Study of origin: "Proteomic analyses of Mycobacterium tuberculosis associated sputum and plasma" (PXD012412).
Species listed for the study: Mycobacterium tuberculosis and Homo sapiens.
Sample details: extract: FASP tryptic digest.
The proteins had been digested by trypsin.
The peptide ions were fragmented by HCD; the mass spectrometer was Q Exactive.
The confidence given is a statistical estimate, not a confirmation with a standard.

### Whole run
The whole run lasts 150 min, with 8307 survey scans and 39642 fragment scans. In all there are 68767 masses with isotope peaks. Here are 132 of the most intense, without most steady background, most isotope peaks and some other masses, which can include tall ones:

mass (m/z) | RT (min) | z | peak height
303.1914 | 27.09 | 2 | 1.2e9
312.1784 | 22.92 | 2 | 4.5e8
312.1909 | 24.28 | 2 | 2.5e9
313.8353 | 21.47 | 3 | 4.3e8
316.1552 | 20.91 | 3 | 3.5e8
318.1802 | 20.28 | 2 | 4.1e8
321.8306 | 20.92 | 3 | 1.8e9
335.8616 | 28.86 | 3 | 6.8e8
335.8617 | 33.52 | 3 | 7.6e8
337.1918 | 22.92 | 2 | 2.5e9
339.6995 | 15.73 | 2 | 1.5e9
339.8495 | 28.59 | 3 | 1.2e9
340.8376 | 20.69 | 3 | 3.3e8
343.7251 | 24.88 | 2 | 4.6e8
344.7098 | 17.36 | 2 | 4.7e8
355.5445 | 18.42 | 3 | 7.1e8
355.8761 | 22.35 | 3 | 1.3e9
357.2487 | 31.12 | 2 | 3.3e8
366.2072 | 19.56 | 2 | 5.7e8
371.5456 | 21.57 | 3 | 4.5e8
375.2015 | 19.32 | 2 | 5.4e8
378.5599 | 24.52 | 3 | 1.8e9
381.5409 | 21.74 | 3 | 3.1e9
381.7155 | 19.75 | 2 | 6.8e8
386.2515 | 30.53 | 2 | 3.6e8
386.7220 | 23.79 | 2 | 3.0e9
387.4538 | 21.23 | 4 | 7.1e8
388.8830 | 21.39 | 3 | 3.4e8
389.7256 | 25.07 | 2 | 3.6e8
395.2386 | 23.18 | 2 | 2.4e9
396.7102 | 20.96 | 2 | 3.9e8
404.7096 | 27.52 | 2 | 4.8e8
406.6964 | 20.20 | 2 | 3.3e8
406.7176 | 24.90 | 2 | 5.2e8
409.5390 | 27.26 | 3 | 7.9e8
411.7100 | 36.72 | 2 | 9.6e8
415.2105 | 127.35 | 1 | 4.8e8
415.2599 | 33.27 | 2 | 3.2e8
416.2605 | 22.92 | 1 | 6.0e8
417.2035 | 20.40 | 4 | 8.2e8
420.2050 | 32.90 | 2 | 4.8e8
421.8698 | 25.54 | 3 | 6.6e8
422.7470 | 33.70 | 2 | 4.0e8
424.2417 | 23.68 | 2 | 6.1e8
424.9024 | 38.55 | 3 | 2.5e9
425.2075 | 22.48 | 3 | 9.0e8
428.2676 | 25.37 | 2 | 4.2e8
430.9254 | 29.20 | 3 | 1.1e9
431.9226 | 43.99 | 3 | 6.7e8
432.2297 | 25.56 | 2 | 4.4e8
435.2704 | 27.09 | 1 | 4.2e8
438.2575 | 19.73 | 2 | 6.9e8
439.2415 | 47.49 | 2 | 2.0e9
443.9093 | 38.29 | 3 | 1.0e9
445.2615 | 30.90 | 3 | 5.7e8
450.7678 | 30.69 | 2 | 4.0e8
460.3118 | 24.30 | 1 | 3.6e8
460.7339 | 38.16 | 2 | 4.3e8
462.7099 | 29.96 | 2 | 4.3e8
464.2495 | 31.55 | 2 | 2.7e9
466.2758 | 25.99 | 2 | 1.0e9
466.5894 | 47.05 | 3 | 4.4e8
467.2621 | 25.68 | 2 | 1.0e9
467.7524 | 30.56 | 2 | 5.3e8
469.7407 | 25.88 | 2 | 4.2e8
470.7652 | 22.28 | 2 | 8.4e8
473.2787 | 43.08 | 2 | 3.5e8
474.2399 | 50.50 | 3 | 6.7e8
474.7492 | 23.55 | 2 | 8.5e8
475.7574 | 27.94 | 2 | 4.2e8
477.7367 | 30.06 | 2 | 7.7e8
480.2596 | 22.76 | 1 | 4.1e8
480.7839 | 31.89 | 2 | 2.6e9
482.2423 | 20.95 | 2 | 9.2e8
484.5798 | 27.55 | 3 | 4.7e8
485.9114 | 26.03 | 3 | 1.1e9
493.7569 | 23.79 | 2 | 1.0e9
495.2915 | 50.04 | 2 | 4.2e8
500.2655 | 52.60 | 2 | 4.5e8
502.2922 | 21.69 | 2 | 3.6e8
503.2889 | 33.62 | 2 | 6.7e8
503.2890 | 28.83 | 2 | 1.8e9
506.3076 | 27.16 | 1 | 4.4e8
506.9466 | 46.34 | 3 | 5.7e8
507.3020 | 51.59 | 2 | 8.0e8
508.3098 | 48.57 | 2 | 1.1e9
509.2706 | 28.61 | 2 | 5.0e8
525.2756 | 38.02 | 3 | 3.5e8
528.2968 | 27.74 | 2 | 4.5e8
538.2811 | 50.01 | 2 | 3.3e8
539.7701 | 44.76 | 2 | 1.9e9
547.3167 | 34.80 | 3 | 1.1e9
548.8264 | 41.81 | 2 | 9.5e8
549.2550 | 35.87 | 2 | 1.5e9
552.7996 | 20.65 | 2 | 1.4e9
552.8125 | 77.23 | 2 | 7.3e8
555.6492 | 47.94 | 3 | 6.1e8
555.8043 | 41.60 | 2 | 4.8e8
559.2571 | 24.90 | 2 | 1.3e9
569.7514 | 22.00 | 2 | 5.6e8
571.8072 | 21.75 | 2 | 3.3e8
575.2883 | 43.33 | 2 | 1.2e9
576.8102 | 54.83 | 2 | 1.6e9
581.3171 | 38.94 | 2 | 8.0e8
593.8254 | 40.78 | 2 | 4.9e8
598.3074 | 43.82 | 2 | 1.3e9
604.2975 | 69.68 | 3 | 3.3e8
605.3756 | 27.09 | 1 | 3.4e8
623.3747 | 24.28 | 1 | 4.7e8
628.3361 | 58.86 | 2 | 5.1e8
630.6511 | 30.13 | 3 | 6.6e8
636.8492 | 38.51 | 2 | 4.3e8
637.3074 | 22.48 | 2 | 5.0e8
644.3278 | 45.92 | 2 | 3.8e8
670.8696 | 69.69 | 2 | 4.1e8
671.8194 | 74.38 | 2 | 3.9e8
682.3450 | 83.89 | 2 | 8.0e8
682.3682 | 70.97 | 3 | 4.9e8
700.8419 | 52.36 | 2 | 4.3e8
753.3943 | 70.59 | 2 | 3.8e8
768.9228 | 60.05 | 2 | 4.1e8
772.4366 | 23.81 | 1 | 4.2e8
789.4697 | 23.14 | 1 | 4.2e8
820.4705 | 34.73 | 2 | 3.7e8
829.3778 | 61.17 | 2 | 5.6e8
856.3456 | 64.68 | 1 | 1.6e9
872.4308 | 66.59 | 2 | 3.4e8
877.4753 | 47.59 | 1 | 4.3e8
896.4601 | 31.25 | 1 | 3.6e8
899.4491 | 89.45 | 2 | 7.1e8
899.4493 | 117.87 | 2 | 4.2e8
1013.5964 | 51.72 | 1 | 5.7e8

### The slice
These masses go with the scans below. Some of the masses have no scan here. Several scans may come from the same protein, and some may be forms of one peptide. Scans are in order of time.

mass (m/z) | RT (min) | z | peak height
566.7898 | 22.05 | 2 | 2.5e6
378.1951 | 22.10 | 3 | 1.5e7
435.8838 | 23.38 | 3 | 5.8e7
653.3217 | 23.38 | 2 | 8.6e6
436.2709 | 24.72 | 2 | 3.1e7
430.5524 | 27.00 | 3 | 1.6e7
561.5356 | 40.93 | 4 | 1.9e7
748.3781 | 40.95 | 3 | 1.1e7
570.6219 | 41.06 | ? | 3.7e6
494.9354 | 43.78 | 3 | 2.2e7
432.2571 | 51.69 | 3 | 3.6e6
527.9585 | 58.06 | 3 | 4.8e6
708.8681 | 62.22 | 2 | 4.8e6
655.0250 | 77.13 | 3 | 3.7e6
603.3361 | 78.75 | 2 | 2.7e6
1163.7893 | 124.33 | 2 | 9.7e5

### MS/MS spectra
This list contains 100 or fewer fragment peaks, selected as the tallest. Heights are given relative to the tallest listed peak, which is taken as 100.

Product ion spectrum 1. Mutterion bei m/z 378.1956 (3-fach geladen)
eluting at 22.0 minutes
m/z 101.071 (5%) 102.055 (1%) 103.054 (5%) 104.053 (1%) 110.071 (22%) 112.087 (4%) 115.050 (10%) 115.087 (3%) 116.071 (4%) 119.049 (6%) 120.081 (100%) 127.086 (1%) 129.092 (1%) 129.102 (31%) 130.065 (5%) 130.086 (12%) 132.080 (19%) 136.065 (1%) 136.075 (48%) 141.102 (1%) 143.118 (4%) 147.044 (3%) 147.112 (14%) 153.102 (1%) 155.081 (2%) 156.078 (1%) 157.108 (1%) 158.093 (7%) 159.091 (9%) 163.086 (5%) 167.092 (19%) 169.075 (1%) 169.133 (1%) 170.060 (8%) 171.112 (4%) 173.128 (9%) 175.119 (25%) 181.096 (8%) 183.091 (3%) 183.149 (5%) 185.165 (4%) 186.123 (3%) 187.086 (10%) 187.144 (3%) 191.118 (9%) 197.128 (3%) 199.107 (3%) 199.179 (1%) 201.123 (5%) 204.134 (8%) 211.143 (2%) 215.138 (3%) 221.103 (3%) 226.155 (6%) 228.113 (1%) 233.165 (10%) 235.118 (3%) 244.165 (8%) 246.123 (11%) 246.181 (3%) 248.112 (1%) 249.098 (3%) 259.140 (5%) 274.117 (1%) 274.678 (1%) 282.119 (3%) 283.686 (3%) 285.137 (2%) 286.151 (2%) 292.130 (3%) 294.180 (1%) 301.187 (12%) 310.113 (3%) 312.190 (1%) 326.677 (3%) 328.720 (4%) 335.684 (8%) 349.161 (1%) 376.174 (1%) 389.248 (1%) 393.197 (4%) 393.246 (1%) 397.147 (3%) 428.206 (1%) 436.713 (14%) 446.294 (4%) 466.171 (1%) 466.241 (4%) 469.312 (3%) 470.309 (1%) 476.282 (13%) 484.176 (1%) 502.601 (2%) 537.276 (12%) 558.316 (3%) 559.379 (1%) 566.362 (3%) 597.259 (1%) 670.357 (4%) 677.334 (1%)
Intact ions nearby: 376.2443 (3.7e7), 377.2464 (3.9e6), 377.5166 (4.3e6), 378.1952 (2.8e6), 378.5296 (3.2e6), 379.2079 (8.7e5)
Peptide matches:
  FISDH(cam)SITR - fairly confident
Source protein: Scavenger receptor cysteine-rich domain-containing protein DMBT1 (DMBT1, Q9UGM3)
Ion assignments: H immonium at 110.071, R-NH3 immonium at 112.087, F immonium at 120.081, y1-H2O at 157.108, y1-NH3 at 158.093, y1 at 175.119, y3-H2O^2 at 186.123, a2 at 233.165, y2-NH3 at 259.140, y5-H2O^2 at 326.677, y5^2 at 335.684, y3 at 389.248, y6^2 at 393.197, SDH(cam) internal at 397.147, y7^2 at 436.713, y4 at 476.282, SDH(cam)S internal at 484.176, y5 at 670.357

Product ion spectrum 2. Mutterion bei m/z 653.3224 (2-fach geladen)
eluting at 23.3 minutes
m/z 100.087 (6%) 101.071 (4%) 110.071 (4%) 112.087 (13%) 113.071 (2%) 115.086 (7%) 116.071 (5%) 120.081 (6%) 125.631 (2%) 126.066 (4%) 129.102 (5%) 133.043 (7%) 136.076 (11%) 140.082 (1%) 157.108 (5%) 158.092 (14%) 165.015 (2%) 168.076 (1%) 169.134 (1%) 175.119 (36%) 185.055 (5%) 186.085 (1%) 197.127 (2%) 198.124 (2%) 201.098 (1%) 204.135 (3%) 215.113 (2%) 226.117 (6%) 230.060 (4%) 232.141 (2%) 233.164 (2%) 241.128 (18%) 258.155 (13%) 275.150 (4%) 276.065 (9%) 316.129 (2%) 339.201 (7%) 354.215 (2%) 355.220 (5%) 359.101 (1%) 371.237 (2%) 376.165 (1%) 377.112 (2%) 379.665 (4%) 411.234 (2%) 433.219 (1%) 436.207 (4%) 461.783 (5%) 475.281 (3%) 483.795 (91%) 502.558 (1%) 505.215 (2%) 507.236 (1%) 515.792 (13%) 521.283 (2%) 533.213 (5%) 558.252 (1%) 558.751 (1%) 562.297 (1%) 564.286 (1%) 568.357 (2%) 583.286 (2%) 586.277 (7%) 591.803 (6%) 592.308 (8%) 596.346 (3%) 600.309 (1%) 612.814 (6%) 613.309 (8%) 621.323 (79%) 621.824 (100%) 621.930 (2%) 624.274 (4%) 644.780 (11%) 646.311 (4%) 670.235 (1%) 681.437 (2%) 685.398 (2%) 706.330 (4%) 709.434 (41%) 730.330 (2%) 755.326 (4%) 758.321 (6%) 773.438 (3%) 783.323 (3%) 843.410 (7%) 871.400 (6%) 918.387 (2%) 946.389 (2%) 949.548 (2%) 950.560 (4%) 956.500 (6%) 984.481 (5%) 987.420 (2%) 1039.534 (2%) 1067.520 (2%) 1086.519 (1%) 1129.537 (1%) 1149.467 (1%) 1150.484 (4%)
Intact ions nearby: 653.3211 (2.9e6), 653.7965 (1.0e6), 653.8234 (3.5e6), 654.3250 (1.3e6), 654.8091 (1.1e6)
Peptide matches:
  C(cam)DTRPQLLM(ox)R - confident
Source protein: Integrin beta-2 (ITGB2, P05107)
Ion assignments: Q immonium at 101.071, R-NH3 immonium at 112.087, a1 at 133.043, y1-H2O at 157.108, y1-NH3 at 158.092, y1 at 175.119, y2-CH4SO at 258.155, b2 at 276.065, b3-H2O at 359.101, y3-CH4SO at 371.237, b3 at 377.112, b6^2 at 379.665, b7^2 at 436.207, y8-CH4SO^2 at 483.795, a4 at 505.215, y8^2 at 515.792, b4 at 533.213, parent-CH4SO^2 at 621.323, parent-CH4SO^2+i at 621.824, y6-CH4SO at 709.434, a6 at 730.330, b6 at 758.321, y6 at 773.438, a7 at 843.410, b7 at 871.400, a8 at 956.500, b8 at 984.481, b9-CH4SO at 1067.520

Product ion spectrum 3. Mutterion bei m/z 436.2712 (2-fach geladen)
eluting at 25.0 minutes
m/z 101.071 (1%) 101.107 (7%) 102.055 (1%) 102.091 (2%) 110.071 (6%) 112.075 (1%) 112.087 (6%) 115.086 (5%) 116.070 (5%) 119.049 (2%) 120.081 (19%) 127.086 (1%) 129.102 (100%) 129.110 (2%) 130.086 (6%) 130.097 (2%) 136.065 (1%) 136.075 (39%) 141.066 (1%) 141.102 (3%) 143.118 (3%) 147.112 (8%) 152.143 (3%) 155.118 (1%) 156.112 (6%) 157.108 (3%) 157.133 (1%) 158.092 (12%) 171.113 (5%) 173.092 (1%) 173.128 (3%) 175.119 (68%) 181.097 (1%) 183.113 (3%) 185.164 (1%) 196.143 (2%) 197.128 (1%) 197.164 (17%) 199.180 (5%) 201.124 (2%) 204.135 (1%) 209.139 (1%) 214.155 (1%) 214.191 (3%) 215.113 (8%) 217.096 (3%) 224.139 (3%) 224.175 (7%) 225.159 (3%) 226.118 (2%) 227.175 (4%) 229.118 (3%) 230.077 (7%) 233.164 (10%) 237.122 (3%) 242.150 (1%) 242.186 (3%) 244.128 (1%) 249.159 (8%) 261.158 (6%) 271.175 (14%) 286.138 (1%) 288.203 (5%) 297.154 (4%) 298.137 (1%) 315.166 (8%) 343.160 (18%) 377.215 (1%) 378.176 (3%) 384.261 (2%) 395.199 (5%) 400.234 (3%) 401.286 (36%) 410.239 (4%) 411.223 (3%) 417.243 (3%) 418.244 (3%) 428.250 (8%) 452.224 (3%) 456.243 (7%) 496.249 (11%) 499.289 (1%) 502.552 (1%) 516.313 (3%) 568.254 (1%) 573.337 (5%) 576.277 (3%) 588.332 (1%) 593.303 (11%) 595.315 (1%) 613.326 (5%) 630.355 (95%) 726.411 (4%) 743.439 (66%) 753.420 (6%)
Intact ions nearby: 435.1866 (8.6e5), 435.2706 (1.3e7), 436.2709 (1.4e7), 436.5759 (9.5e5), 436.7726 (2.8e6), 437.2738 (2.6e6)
Peptide matches:
  KLGGDLLR - confident
Source protein: Integrin beta-2 (ITGB2, P05107)
Ion assignments: a1 at 101.107, R-NH3 immonium at 112.087, LG-CO internal at 143.118, y1-H2O at 157.108, y1-NH3 at 158.092, LG internal at 171.113, y1 at 175.119, LL-CO internal at 199.180, DL-CO internal at 201.124, a2 at 214.191, b2-H2O at 224.175, b2-NH3 at 225.159, LL internal at 227.175, DL internal at 229.118, GGD internal at 230.077, b2 at 242.186, y2-NH3 at 271.175, GDL internal at 286.138, y2 at 288.203, LGGD internal at 343.160, y3-NH3 at 384.261, y3 at 401.286, y4-NH3 at 499.289, y4 at 516.313, y5 at 573.337, y6-NH3 at 613.326, y6 at 630.355, y7-NH3 at 726.411, y7 at 743.439

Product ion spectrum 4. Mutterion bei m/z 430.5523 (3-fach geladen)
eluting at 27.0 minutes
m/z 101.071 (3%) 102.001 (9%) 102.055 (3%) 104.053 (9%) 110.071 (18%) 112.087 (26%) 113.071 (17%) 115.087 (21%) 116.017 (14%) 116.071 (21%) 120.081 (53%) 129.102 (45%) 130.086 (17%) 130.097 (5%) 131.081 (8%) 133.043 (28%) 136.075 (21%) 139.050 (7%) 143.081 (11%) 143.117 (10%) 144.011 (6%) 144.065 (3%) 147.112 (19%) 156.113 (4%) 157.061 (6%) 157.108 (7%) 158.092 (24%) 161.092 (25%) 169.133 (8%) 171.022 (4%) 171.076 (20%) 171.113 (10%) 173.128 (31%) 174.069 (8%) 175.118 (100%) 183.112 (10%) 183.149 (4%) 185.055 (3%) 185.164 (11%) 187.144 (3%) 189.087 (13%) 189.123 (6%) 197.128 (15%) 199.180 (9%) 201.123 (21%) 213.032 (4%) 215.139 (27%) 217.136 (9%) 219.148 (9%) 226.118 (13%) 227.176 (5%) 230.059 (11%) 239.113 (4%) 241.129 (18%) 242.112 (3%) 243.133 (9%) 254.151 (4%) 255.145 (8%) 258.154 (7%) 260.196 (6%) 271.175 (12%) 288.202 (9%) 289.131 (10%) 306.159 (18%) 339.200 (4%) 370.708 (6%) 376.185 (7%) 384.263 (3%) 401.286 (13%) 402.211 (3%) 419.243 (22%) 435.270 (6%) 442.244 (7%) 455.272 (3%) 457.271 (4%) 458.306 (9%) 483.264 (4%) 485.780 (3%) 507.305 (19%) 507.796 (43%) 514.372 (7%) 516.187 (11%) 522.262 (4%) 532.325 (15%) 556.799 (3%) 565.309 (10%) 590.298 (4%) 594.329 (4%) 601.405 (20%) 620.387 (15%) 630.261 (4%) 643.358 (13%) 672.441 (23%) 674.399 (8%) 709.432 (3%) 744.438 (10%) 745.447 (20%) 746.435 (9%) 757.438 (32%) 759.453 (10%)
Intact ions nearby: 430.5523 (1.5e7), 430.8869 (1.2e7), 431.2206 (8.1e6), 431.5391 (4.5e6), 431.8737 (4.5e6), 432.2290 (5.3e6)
Relative to scan 2, the neutral mass is about 16.00 Da lighter. The peaks in common include that scan's y1. Moved by the same mass, divided by the ion's charge: that scan's y6 to 757.438, y8^2 to 507.796.
Peptide matches:
  C(cam)DTRPQLLMR - confident
Source protein: Integrin beta-2 (ITGB2, P05107)
Ion assignments: Q immonium at 101.071, M immonium at 104.053, R-NH3 immonium at 112.087, a1 at 133.043, y1-H2O at 157.108, y1-NH3 at 158.092, y1 at 175.118, y4-NH3^2 at 258.154, y2-NH3 at 289.131, y2 at 306.159, PQL internal at 339.200, y6-NH3^2 at 370.708, y3-NH3 at 402.211, y3 at 419.243, y7^2 at 457.271, TRPQ internal at 483.264, y8^2 at 507.796, b4-NH3 at 516.187, y4 at 532.325, y9-NH3^2 at 556.799, y9^2 at 565.309, b5 at 630.261, y5-NH3 at 643.358, y6 at 757.438

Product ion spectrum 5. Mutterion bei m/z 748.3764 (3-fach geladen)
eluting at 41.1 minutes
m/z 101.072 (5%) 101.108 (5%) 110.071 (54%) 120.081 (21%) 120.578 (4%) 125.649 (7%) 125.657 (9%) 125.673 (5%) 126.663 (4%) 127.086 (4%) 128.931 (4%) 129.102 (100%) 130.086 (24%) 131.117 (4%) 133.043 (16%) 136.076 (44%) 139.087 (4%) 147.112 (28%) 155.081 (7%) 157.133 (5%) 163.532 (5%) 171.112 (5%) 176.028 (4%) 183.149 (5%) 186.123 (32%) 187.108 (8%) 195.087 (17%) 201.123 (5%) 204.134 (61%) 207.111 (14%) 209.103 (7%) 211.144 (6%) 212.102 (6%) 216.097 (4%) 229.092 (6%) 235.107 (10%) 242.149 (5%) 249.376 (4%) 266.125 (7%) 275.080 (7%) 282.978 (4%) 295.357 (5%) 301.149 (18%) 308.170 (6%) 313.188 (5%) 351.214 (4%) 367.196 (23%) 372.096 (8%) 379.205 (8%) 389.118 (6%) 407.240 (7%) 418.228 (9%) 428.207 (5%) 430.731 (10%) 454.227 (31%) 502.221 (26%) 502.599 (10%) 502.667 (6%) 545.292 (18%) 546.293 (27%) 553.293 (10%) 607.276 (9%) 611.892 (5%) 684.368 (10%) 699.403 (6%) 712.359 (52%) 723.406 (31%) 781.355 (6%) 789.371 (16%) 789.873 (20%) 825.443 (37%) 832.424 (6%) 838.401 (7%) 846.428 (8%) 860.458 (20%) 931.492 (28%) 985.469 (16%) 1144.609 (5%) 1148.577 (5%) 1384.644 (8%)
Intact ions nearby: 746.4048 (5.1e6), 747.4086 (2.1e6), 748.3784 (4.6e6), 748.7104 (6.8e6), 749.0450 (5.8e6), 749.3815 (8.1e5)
Peptide matches:
  KGDSGGPLLC(cam)NNVAHGIVSYGK - confident
Source protein: Cathepsin G (CTSG, P08311)
Ion assignments: a1 at 101.108, H immonium at 110.071, GP-CO internal at 127.086, y1-H2O at 129.102, y1-NH3 at 130.086, C(cam) immonium at 133.043, Y immonium at 136.076, y1 at 147.112, GP internal at 155.081, VA internal at 171.112, PL-CO internal at 183.149, b2 at 186.123, y2-NH3 at 187.108, HG internal at 195.087, y2 at 204.134, AH internal at 209.103, PL internal at 211.144, GGP internal at 212.102, NN internal at 229.092, AHG internal at 266.125, C(cam)N internal at 275.080, b3 at 301.149, VAH internal at 308.170, y3 at 367.196, AHGI internal at 379.205, C(cam)NN internal at 389.118, HGIV internal at 407.240, y8^2 at 430.731, y4 at 454.227, b6 at 502.221, y5 at 553.293, b12^2 at 607.276, a8 at 684.368, b8 at 712.359, y7 at 723.406, b16^2 at 789.371, b16^2+i at 789.873, b9 at 825.443, y8 at 860.458, y9 at 931.492, b10 at 985.469, y11 at 1144.609

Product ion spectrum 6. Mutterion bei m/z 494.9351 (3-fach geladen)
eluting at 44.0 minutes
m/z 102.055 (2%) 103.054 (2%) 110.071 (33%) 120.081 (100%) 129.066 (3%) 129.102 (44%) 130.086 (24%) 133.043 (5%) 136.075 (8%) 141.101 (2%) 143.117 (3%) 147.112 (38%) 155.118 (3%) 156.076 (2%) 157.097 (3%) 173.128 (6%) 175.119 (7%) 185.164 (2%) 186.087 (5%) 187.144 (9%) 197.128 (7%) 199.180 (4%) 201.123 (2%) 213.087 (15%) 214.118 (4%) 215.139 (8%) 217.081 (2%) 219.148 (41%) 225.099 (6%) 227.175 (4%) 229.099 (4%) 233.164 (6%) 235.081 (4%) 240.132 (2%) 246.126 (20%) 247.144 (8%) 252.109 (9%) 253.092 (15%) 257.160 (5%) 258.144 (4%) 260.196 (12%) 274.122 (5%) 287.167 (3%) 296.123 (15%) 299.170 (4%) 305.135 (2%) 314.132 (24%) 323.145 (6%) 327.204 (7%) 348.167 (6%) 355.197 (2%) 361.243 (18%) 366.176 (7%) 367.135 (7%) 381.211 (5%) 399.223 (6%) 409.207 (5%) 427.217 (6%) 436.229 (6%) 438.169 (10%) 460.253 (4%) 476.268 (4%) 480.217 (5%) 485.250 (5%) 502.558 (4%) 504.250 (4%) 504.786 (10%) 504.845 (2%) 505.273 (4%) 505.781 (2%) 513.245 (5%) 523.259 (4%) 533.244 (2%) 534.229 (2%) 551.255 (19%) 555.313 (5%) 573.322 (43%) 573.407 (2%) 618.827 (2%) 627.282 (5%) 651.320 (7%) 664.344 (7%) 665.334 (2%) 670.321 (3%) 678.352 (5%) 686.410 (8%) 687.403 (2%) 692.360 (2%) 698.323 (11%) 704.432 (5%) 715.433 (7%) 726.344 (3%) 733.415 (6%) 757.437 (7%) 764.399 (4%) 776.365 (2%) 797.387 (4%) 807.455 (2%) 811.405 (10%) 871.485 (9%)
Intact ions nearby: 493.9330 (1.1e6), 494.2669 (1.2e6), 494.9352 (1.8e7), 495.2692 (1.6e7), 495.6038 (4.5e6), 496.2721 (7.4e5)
Peptide matches:
  VFLDHNALPDTLK - confident
Source protein: Integrin beta-2 (ITGB2, P05107)
Ion assignments: H immonium at 110.071, F immonium at 120.081, y1-H2O at 129.102, y1-NH3 at 130.086, y1 at 147.112, NA internal at 186.087, TL-CO internal at 187.144, TL-H2O internal at 197.128, PD internal at 213.087, TL internal at 215.139, DT internal at 217.081, a2 at 219.148, DH-CO internal at 225.099, b2 at 247.144, HN internal at 252.109, DH internal at 253.092, y2 at 260.196, y5^2 at 287.167, PDT-H2O internal at 296.123, NAL internal at 299.170, PDT internal at 314.132, HNA internal at 323.145, y3 at 361.243, LDH internal at 366.176, DHN internal at 367.135, LPDT internal at 427.217, HNAL internal at 436.229, DHNA internal at 438.169, y4 at 476.268, LDHN internal at 480.217, y9^2 at 504.786, FLDH internal at 513.245, y5-H2O at 555.313, y5 at 573.322, y11^2 at 618.827, y6 at 686.410, y12^2 at 692.360, b6 at 726.344, y7 at 757.437, b7 at 797.387, y8 at 871.485

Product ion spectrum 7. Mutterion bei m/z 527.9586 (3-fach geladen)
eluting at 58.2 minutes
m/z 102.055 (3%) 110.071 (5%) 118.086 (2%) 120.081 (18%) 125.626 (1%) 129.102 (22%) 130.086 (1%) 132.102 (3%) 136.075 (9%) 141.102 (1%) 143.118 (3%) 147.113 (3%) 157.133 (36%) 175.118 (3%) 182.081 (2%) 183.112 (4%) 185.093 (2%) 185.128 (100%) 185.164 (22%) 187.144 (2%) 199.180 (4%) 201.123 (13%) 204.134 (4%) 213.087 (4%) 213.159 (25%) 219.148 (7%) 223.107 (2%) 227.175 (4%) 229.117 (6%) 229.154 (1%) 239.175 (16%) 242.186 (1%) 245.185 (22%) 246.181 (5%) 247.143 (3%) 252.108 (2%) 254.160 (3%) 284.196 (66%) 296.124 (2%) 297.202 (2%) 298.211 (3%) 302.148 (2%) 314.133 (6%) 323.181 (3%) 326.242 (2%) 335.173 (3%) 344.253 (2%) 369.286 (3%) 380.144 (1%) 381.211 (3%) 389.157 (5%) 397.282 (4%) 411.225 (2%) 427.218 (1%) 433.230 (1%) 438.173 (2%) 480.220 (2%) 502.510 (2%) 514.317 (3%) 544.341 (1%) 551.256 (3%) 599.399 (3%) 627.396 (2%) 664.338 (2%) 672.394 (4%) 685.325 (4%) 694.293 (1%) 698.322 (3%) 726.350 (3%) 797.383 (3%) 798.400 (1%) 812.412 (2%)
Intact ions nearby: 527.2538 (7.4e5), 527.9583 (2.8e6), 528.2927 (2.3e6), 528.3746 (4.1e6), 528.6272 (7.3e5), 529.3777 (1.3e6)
Compared with scan 6, the neutral mass is about 99.07 Da heavier. The peaks in common include scan 6's b2, b6 and b7. Moved by the same mass: scan 6's y1 to 246.181 (y2 here), y5 to 672.394 (y6 here).
Peptide matches:
  VFLDHNALPDTLKV - tentative
Source protein: Integrin beta-2 (ITGB2, P05107), if the peptide is right
Ion assignments: H immonium at 110.071, y1 at 118.086, F immonium at 120.081, a2 at 219.148, y2-NH3 at 229.154, y2 at 246.181, b2 at 247.143, y6 at 672.394, b6 at 726.350, b7 at 797.383

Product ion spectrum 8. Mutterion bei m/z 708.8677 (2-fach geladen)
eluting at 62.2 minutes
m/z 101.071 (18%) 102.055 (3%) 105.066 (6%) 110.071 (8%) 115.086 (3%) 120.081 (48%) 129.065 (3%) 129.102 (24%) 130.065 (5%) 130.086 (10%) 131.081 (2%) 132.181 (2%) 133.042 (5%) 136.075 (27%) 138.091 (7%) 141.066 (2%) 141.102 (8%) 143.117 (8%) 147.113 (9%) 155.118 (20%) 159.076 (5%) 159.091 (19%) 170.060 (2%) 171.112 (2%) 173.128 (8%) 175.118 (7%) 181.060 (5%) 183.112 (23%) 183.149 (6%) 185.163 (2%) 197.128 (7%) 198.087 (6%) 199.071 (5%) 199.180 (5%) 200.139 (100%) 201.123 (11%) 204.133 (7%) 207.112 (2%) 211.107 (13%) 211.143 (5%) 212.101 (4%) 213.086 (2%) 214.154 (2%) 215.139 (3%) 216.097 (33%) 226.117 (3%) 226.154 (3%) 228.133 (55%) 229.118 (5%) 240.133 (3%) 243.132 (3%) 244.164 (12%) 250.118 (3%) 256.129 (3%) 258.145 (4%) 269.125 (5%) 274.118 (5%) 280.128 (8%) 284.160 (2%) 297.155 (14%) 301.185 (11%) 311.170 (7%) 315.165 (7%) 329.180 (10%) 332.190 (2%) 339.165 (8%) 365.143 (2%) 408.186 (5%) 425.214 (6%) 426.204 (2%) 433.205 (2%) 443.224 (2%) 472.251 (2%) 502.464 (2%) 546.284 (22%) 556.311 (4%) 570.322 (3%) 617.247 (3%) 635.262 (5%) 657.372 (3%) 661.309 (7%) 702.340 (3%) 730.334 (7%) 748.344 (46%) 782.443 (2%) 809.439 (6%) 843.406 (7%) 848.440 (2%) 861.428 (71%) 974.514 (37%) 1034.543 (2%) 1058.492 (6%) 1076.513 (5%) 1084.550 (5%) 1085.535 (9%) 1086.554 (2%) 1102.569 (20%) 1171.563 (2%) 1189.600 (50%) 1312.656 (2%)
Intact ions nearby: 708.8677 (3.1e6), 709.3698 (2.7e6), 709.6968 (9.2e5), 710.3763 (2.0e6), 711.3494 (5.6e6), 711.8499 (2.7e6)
Peptide matches:
  NLSQILSDREEI - confident
Source protein: Stomatin (STOM, P27105)
Ion assignments: Q immonium at 101.071, E immonium at 102.055, LS-CO internal at 173.128, LS-H2O internal at 183.112, SQ-H2O internal at 198.087, a2 at 200.139, LS internal at 201.123, b2-NH3 at 211.107, SQ internal at 216.097, b2 at 228.133, y2-H2O at 243.132, b3-H2O at 297.155, LSQ-H2O internal at 311.170, b3 at 315.165, LSQ internal at 329.180, b4-H2O at 425.214, b4 at 443.224, LSDR internal at 472.251, y4 at 546.284, b5 at 556.311, y5 at 661.309, y6-H2O at 730.334, y6 at 748.344, y7 at 861.428, y8 at 974.514, y9-H2O at 1084.550, y9-NH3 at 1085.535, y9 at 1102.569, y10 at 1189.600

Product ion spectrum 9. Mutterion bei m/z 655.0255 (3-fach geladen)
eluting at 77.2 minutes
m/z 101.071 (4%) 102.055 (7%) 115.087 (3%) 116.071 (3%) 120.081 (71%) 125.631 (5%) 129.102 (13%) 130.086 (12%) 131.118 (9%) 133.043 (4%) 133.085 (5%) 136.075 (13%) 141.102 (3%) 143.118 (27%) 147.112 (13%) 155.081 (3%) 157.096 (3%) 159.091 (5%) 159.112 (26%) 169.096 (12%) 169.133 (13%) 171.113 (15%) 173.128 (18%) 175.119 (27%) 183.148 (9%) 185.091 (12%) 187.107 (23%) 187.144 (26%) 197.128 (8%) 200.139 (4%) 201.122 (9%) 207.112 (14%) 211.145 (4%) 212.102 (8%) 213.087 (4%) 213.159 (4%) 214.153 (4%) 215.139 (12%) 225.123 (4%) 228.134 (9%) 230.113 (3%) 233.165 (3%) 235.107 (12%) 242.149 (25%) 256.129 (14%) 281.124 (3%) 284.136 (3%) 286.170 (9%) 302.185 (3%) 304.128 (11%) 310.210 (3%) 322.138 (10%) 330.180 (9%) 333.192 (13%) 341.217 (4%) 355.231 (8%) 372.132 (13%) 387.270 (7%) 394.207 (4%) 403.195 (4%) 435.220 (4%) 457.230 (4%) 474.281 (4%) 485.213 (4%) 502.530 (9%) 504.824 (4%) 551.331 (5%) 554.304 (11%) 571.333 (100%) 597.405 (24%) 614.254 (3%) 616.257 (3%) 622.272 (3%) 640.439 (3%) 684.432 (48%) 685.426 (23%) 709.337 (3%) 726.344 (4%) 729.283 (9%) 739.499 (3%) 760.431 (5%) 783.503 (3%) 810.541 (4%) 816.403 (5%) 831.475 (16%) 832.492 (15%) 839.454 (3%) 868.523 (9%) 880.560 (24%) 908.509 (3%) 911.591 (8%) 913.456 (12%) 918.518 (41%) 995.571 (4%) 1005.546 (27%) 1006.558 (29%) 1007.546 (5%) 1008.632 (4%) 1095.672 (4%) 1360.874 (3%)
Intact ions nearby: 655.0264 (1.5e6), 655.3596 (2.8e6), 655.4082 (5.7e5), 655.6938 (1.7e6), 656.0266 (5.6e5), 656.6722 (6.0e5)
Peptide matches:
  LQLPNC(cam)IEDPVSPIVLR - confident
Source protein: Integrin alpha-M (ITGAM, P11215)
Ion assignments: Q immonium at 101.071, E immonium at 102.055, C(cam) immonium at 133.043, y1 at 175.119, a2 at 214.153, b2-NH3 at 225.123, b2 at 242.149, b3 at 355.231, y3 at 387.270, y10-NH3^2 at 554.304, y5 at 597.405, y6 at 684.432, b6-NH3 at 709.337, y7 at 783.503, b7 at 839.454, y8 at 880.560, y9 at 995.571

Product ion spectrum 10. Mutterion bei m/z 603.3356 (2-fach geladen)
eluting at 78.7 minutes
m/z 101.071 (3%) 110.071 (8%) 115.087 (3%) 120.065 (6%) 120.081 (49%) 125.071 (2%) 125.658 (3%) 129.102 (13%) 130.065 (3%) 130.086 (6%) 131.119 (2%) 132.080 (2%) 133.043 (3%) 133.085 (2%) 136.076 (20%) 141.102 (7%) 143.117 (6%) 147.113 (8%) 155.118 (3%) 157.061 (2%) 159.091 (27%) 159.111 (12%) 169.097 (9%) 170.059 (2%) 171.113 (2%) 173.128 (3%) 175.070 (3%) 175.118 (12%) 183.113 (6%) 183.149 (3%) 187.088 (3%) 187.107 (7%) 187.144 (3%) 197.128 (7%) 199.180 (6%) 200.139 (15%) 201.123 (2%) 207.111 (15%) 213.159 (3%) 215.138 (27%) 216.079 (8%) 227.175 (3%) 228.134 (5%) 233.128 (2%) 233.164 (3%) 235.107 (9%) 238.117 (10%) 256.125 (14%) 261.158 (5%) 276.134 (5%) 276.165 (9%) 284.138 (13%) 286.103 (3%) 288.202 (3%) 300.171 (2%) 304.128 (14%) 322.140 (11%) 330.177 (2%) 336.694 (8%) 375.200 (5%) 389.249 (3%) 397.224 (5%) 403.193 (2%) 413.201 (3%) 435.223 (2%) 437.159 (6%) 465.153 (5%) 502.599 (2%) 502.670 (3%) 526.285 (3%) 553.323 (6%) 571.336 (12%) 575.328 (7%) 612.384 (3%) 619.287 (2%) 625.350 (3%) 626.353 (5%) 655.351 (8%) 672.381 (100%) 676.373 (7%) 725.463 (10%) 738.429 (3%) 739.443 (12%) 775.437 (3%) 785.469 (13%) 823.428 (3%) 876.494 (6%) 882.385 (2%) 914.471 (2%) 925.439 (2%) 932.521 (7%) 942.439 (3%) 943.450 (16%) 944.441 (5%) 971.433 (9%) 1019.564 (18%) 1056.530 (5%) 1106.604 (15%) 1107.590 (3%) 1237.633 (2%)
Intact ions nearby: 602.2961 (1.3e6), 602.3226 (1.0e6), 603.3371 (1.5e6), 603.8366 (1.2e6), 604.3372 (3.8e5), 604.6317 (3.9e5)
Peptide matches:
  VSSFLPWIRT - confident
Source protein: Cathepsin G (CTSG, P08311)
Ion assignments: y1 at 120.065, F immonium at 120.081, W immonium at 159.091, a2 at 159.111, b2-H2O at 169.097, b2 at 187.107, b3-H2O at 256.125, y2 at 276.165, SSF-H2O internal at 304.128, SSF internal at 322.140, y5^2 at 336.694, y3 at 389.249, LPW internal at 397.224, b4-H2O at 403.193, SSFL internal at 435.223, PWIR internal at 553.323, y4 at 575.328, y5-NH3 at 655.351, y5 at 672.381, y6 at 785.469, y8 at 1019.564, y9 at 1106.604

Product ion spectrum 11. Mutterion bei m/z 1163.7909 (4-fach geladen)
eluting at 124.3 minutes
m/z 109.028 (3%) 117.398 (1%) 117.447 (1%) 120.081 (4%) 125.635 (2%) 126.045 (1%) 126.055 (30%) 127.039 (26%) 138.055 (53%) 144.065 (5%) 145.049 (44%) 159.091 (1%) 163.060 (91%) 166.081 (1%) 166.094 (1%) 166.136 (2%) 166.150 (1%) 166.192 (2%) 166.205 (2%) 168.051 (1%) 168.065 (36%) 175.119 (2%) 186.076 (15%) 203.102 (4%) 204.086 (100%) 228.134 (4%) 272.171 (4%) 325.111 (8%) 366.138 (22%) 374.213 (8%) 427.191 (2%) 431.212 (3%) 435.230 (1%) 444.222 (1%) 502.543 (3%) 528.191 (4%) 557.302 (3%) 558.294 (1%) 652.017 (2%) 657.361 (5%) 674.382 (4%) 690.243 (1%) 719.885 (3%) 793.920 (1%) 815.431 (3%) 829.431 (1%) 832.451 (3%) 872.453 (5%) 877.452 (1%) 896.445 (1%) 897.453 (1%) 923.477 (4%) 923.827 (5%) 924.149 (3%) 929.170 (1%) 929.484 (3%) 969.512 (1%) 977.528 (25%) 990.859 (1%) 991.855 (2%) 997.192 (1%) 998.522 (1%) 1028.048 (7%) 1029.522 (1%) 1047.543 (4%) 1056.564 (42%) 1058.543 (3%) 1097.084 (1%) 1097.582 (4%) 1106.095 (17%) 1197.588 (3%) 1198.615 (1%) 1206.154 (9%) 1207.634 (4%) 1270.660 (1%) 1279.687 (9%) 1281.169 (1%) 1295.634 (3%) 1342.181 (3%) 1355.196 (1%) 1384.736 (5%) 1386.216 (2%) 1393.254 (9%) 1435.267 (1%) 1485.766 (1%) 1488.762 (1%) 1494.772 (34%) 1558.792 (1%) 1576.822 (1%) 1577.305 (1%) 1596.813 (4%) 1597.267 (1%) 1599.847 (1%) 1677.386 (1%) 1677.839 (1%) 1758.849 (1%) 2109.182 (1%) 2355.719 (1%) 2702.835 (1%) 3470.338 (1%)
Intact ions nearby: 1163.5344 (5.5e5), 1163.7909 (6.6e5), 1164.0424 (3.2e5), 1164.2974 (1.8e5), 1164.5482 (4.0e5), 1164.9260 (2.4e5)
Peptide matches:
  LN(HexNAc2Hex9)FSLVGTPLSAFGNLRPVLAEDAQR with an M+2 precursor - fairly confident
Source protein: Integrin alpha-M (ITGAM, P11215)
Ion assignments: F immonium at 120.081, ox HexNAc fragment at 138.055, ox HexNAc fragment at 144.065, ox HexNAc-2H2O at 168.065, y1 at 175.119, ox HexNAc-H2O at 186.076, ox HexNAc at 204.086, b2 at 228.134, ox HexHexNAc at 366.138, y3 at 374.213, b4-H2O at 444.222, ox Hex2HexNAc at 528.191, b5-H2O at 557.302, b5-NH3 at 558.294, y18^3 at 652.017, b6-NH3 at 657.361, b6 at 674.382, y13^2 at 719.885, b8-NH3 at 815.431, b8 at 832.451, y16^2 at 872.453, Y0^3 at 929.170, y18^2 at 977.528, y9 at 998.522, y19^2 at 1028.048, y20-H2O^2 at 1047.543, y20^2 at 1056.564, y21-H2O^2 at 1097.084, y21-NH3^2 at 1097.582, y21^2 at 1106.095, y23^2 at 1206.154, y24-H2O^2 at 1270.660, y24^2 at 1279.687, Y0^2 at 1393.254, Y1^2 at 1494.772

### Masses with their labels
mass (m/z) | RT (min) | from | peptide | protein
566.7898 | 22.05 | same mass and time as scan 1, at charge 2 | FISDH(cam)SITR | DMBT1
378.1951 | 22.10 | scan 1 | FISDH(cam)SITR | DMBT1
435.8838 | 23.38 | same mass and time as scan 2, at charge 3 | C(cam)DTRPQLLM(ox)R | ITGB2
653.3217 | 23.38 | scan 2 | C(cam)DTRPQLLM(ox)R | ITGB2
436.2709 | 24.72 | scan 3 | KLGGDLLR | ITGB2
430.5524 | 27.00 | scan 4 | C(cam)DTRPQLLMR | ITGB2
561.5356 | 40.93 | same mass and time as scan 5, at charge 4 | KGDSGGPLLC(cam)NNVAHGIVSYGK | CTSG
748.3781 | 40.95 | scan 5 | KGDSGGPLLC(cam)NNVAHGIVSYGK | CTSG
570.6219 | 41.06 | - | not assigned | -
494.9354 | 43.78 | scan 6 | VFLDHNALPDTLK | ITGB2
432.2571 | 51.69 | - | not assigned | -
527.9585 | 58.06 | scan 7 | VFLDHNALPDTLKV (uncertain) | ITGB2, if the peptide is right
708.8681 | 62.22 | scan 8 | NLSQILSDREEI | STOM
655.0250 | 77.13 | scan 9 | LQLPNC(cam)IEDPVSPIVLR | ITGAM
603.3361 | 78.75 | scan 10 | VSSFLPWIRT | CTSG
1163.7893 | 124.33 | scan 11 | LN(HexNAc2Hex9)FSLVGTPLSAFGNLRPVLAEDAQR with an M+2 precursor | ITGAM

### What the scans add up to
- Scans 2, 3, 4 and 6: 3 peptides of Integrin beta-2 (ITGB2, P05107). These scans cover residues 62-71, 148-155 and 367-379 of its 769 residues. Scan 7 may belong here too.
- Scans 5 and 10: 2 peptides of Cathepsin G (CTSG, P08311). These scans cover residues 198-219 and 231-240 of its 255 residues.
- Scans 9 and 11: 2 peptides of Integrin alpha-M (ITGAM, P11215). These scans cover residues 716-758 of its 1152 residues.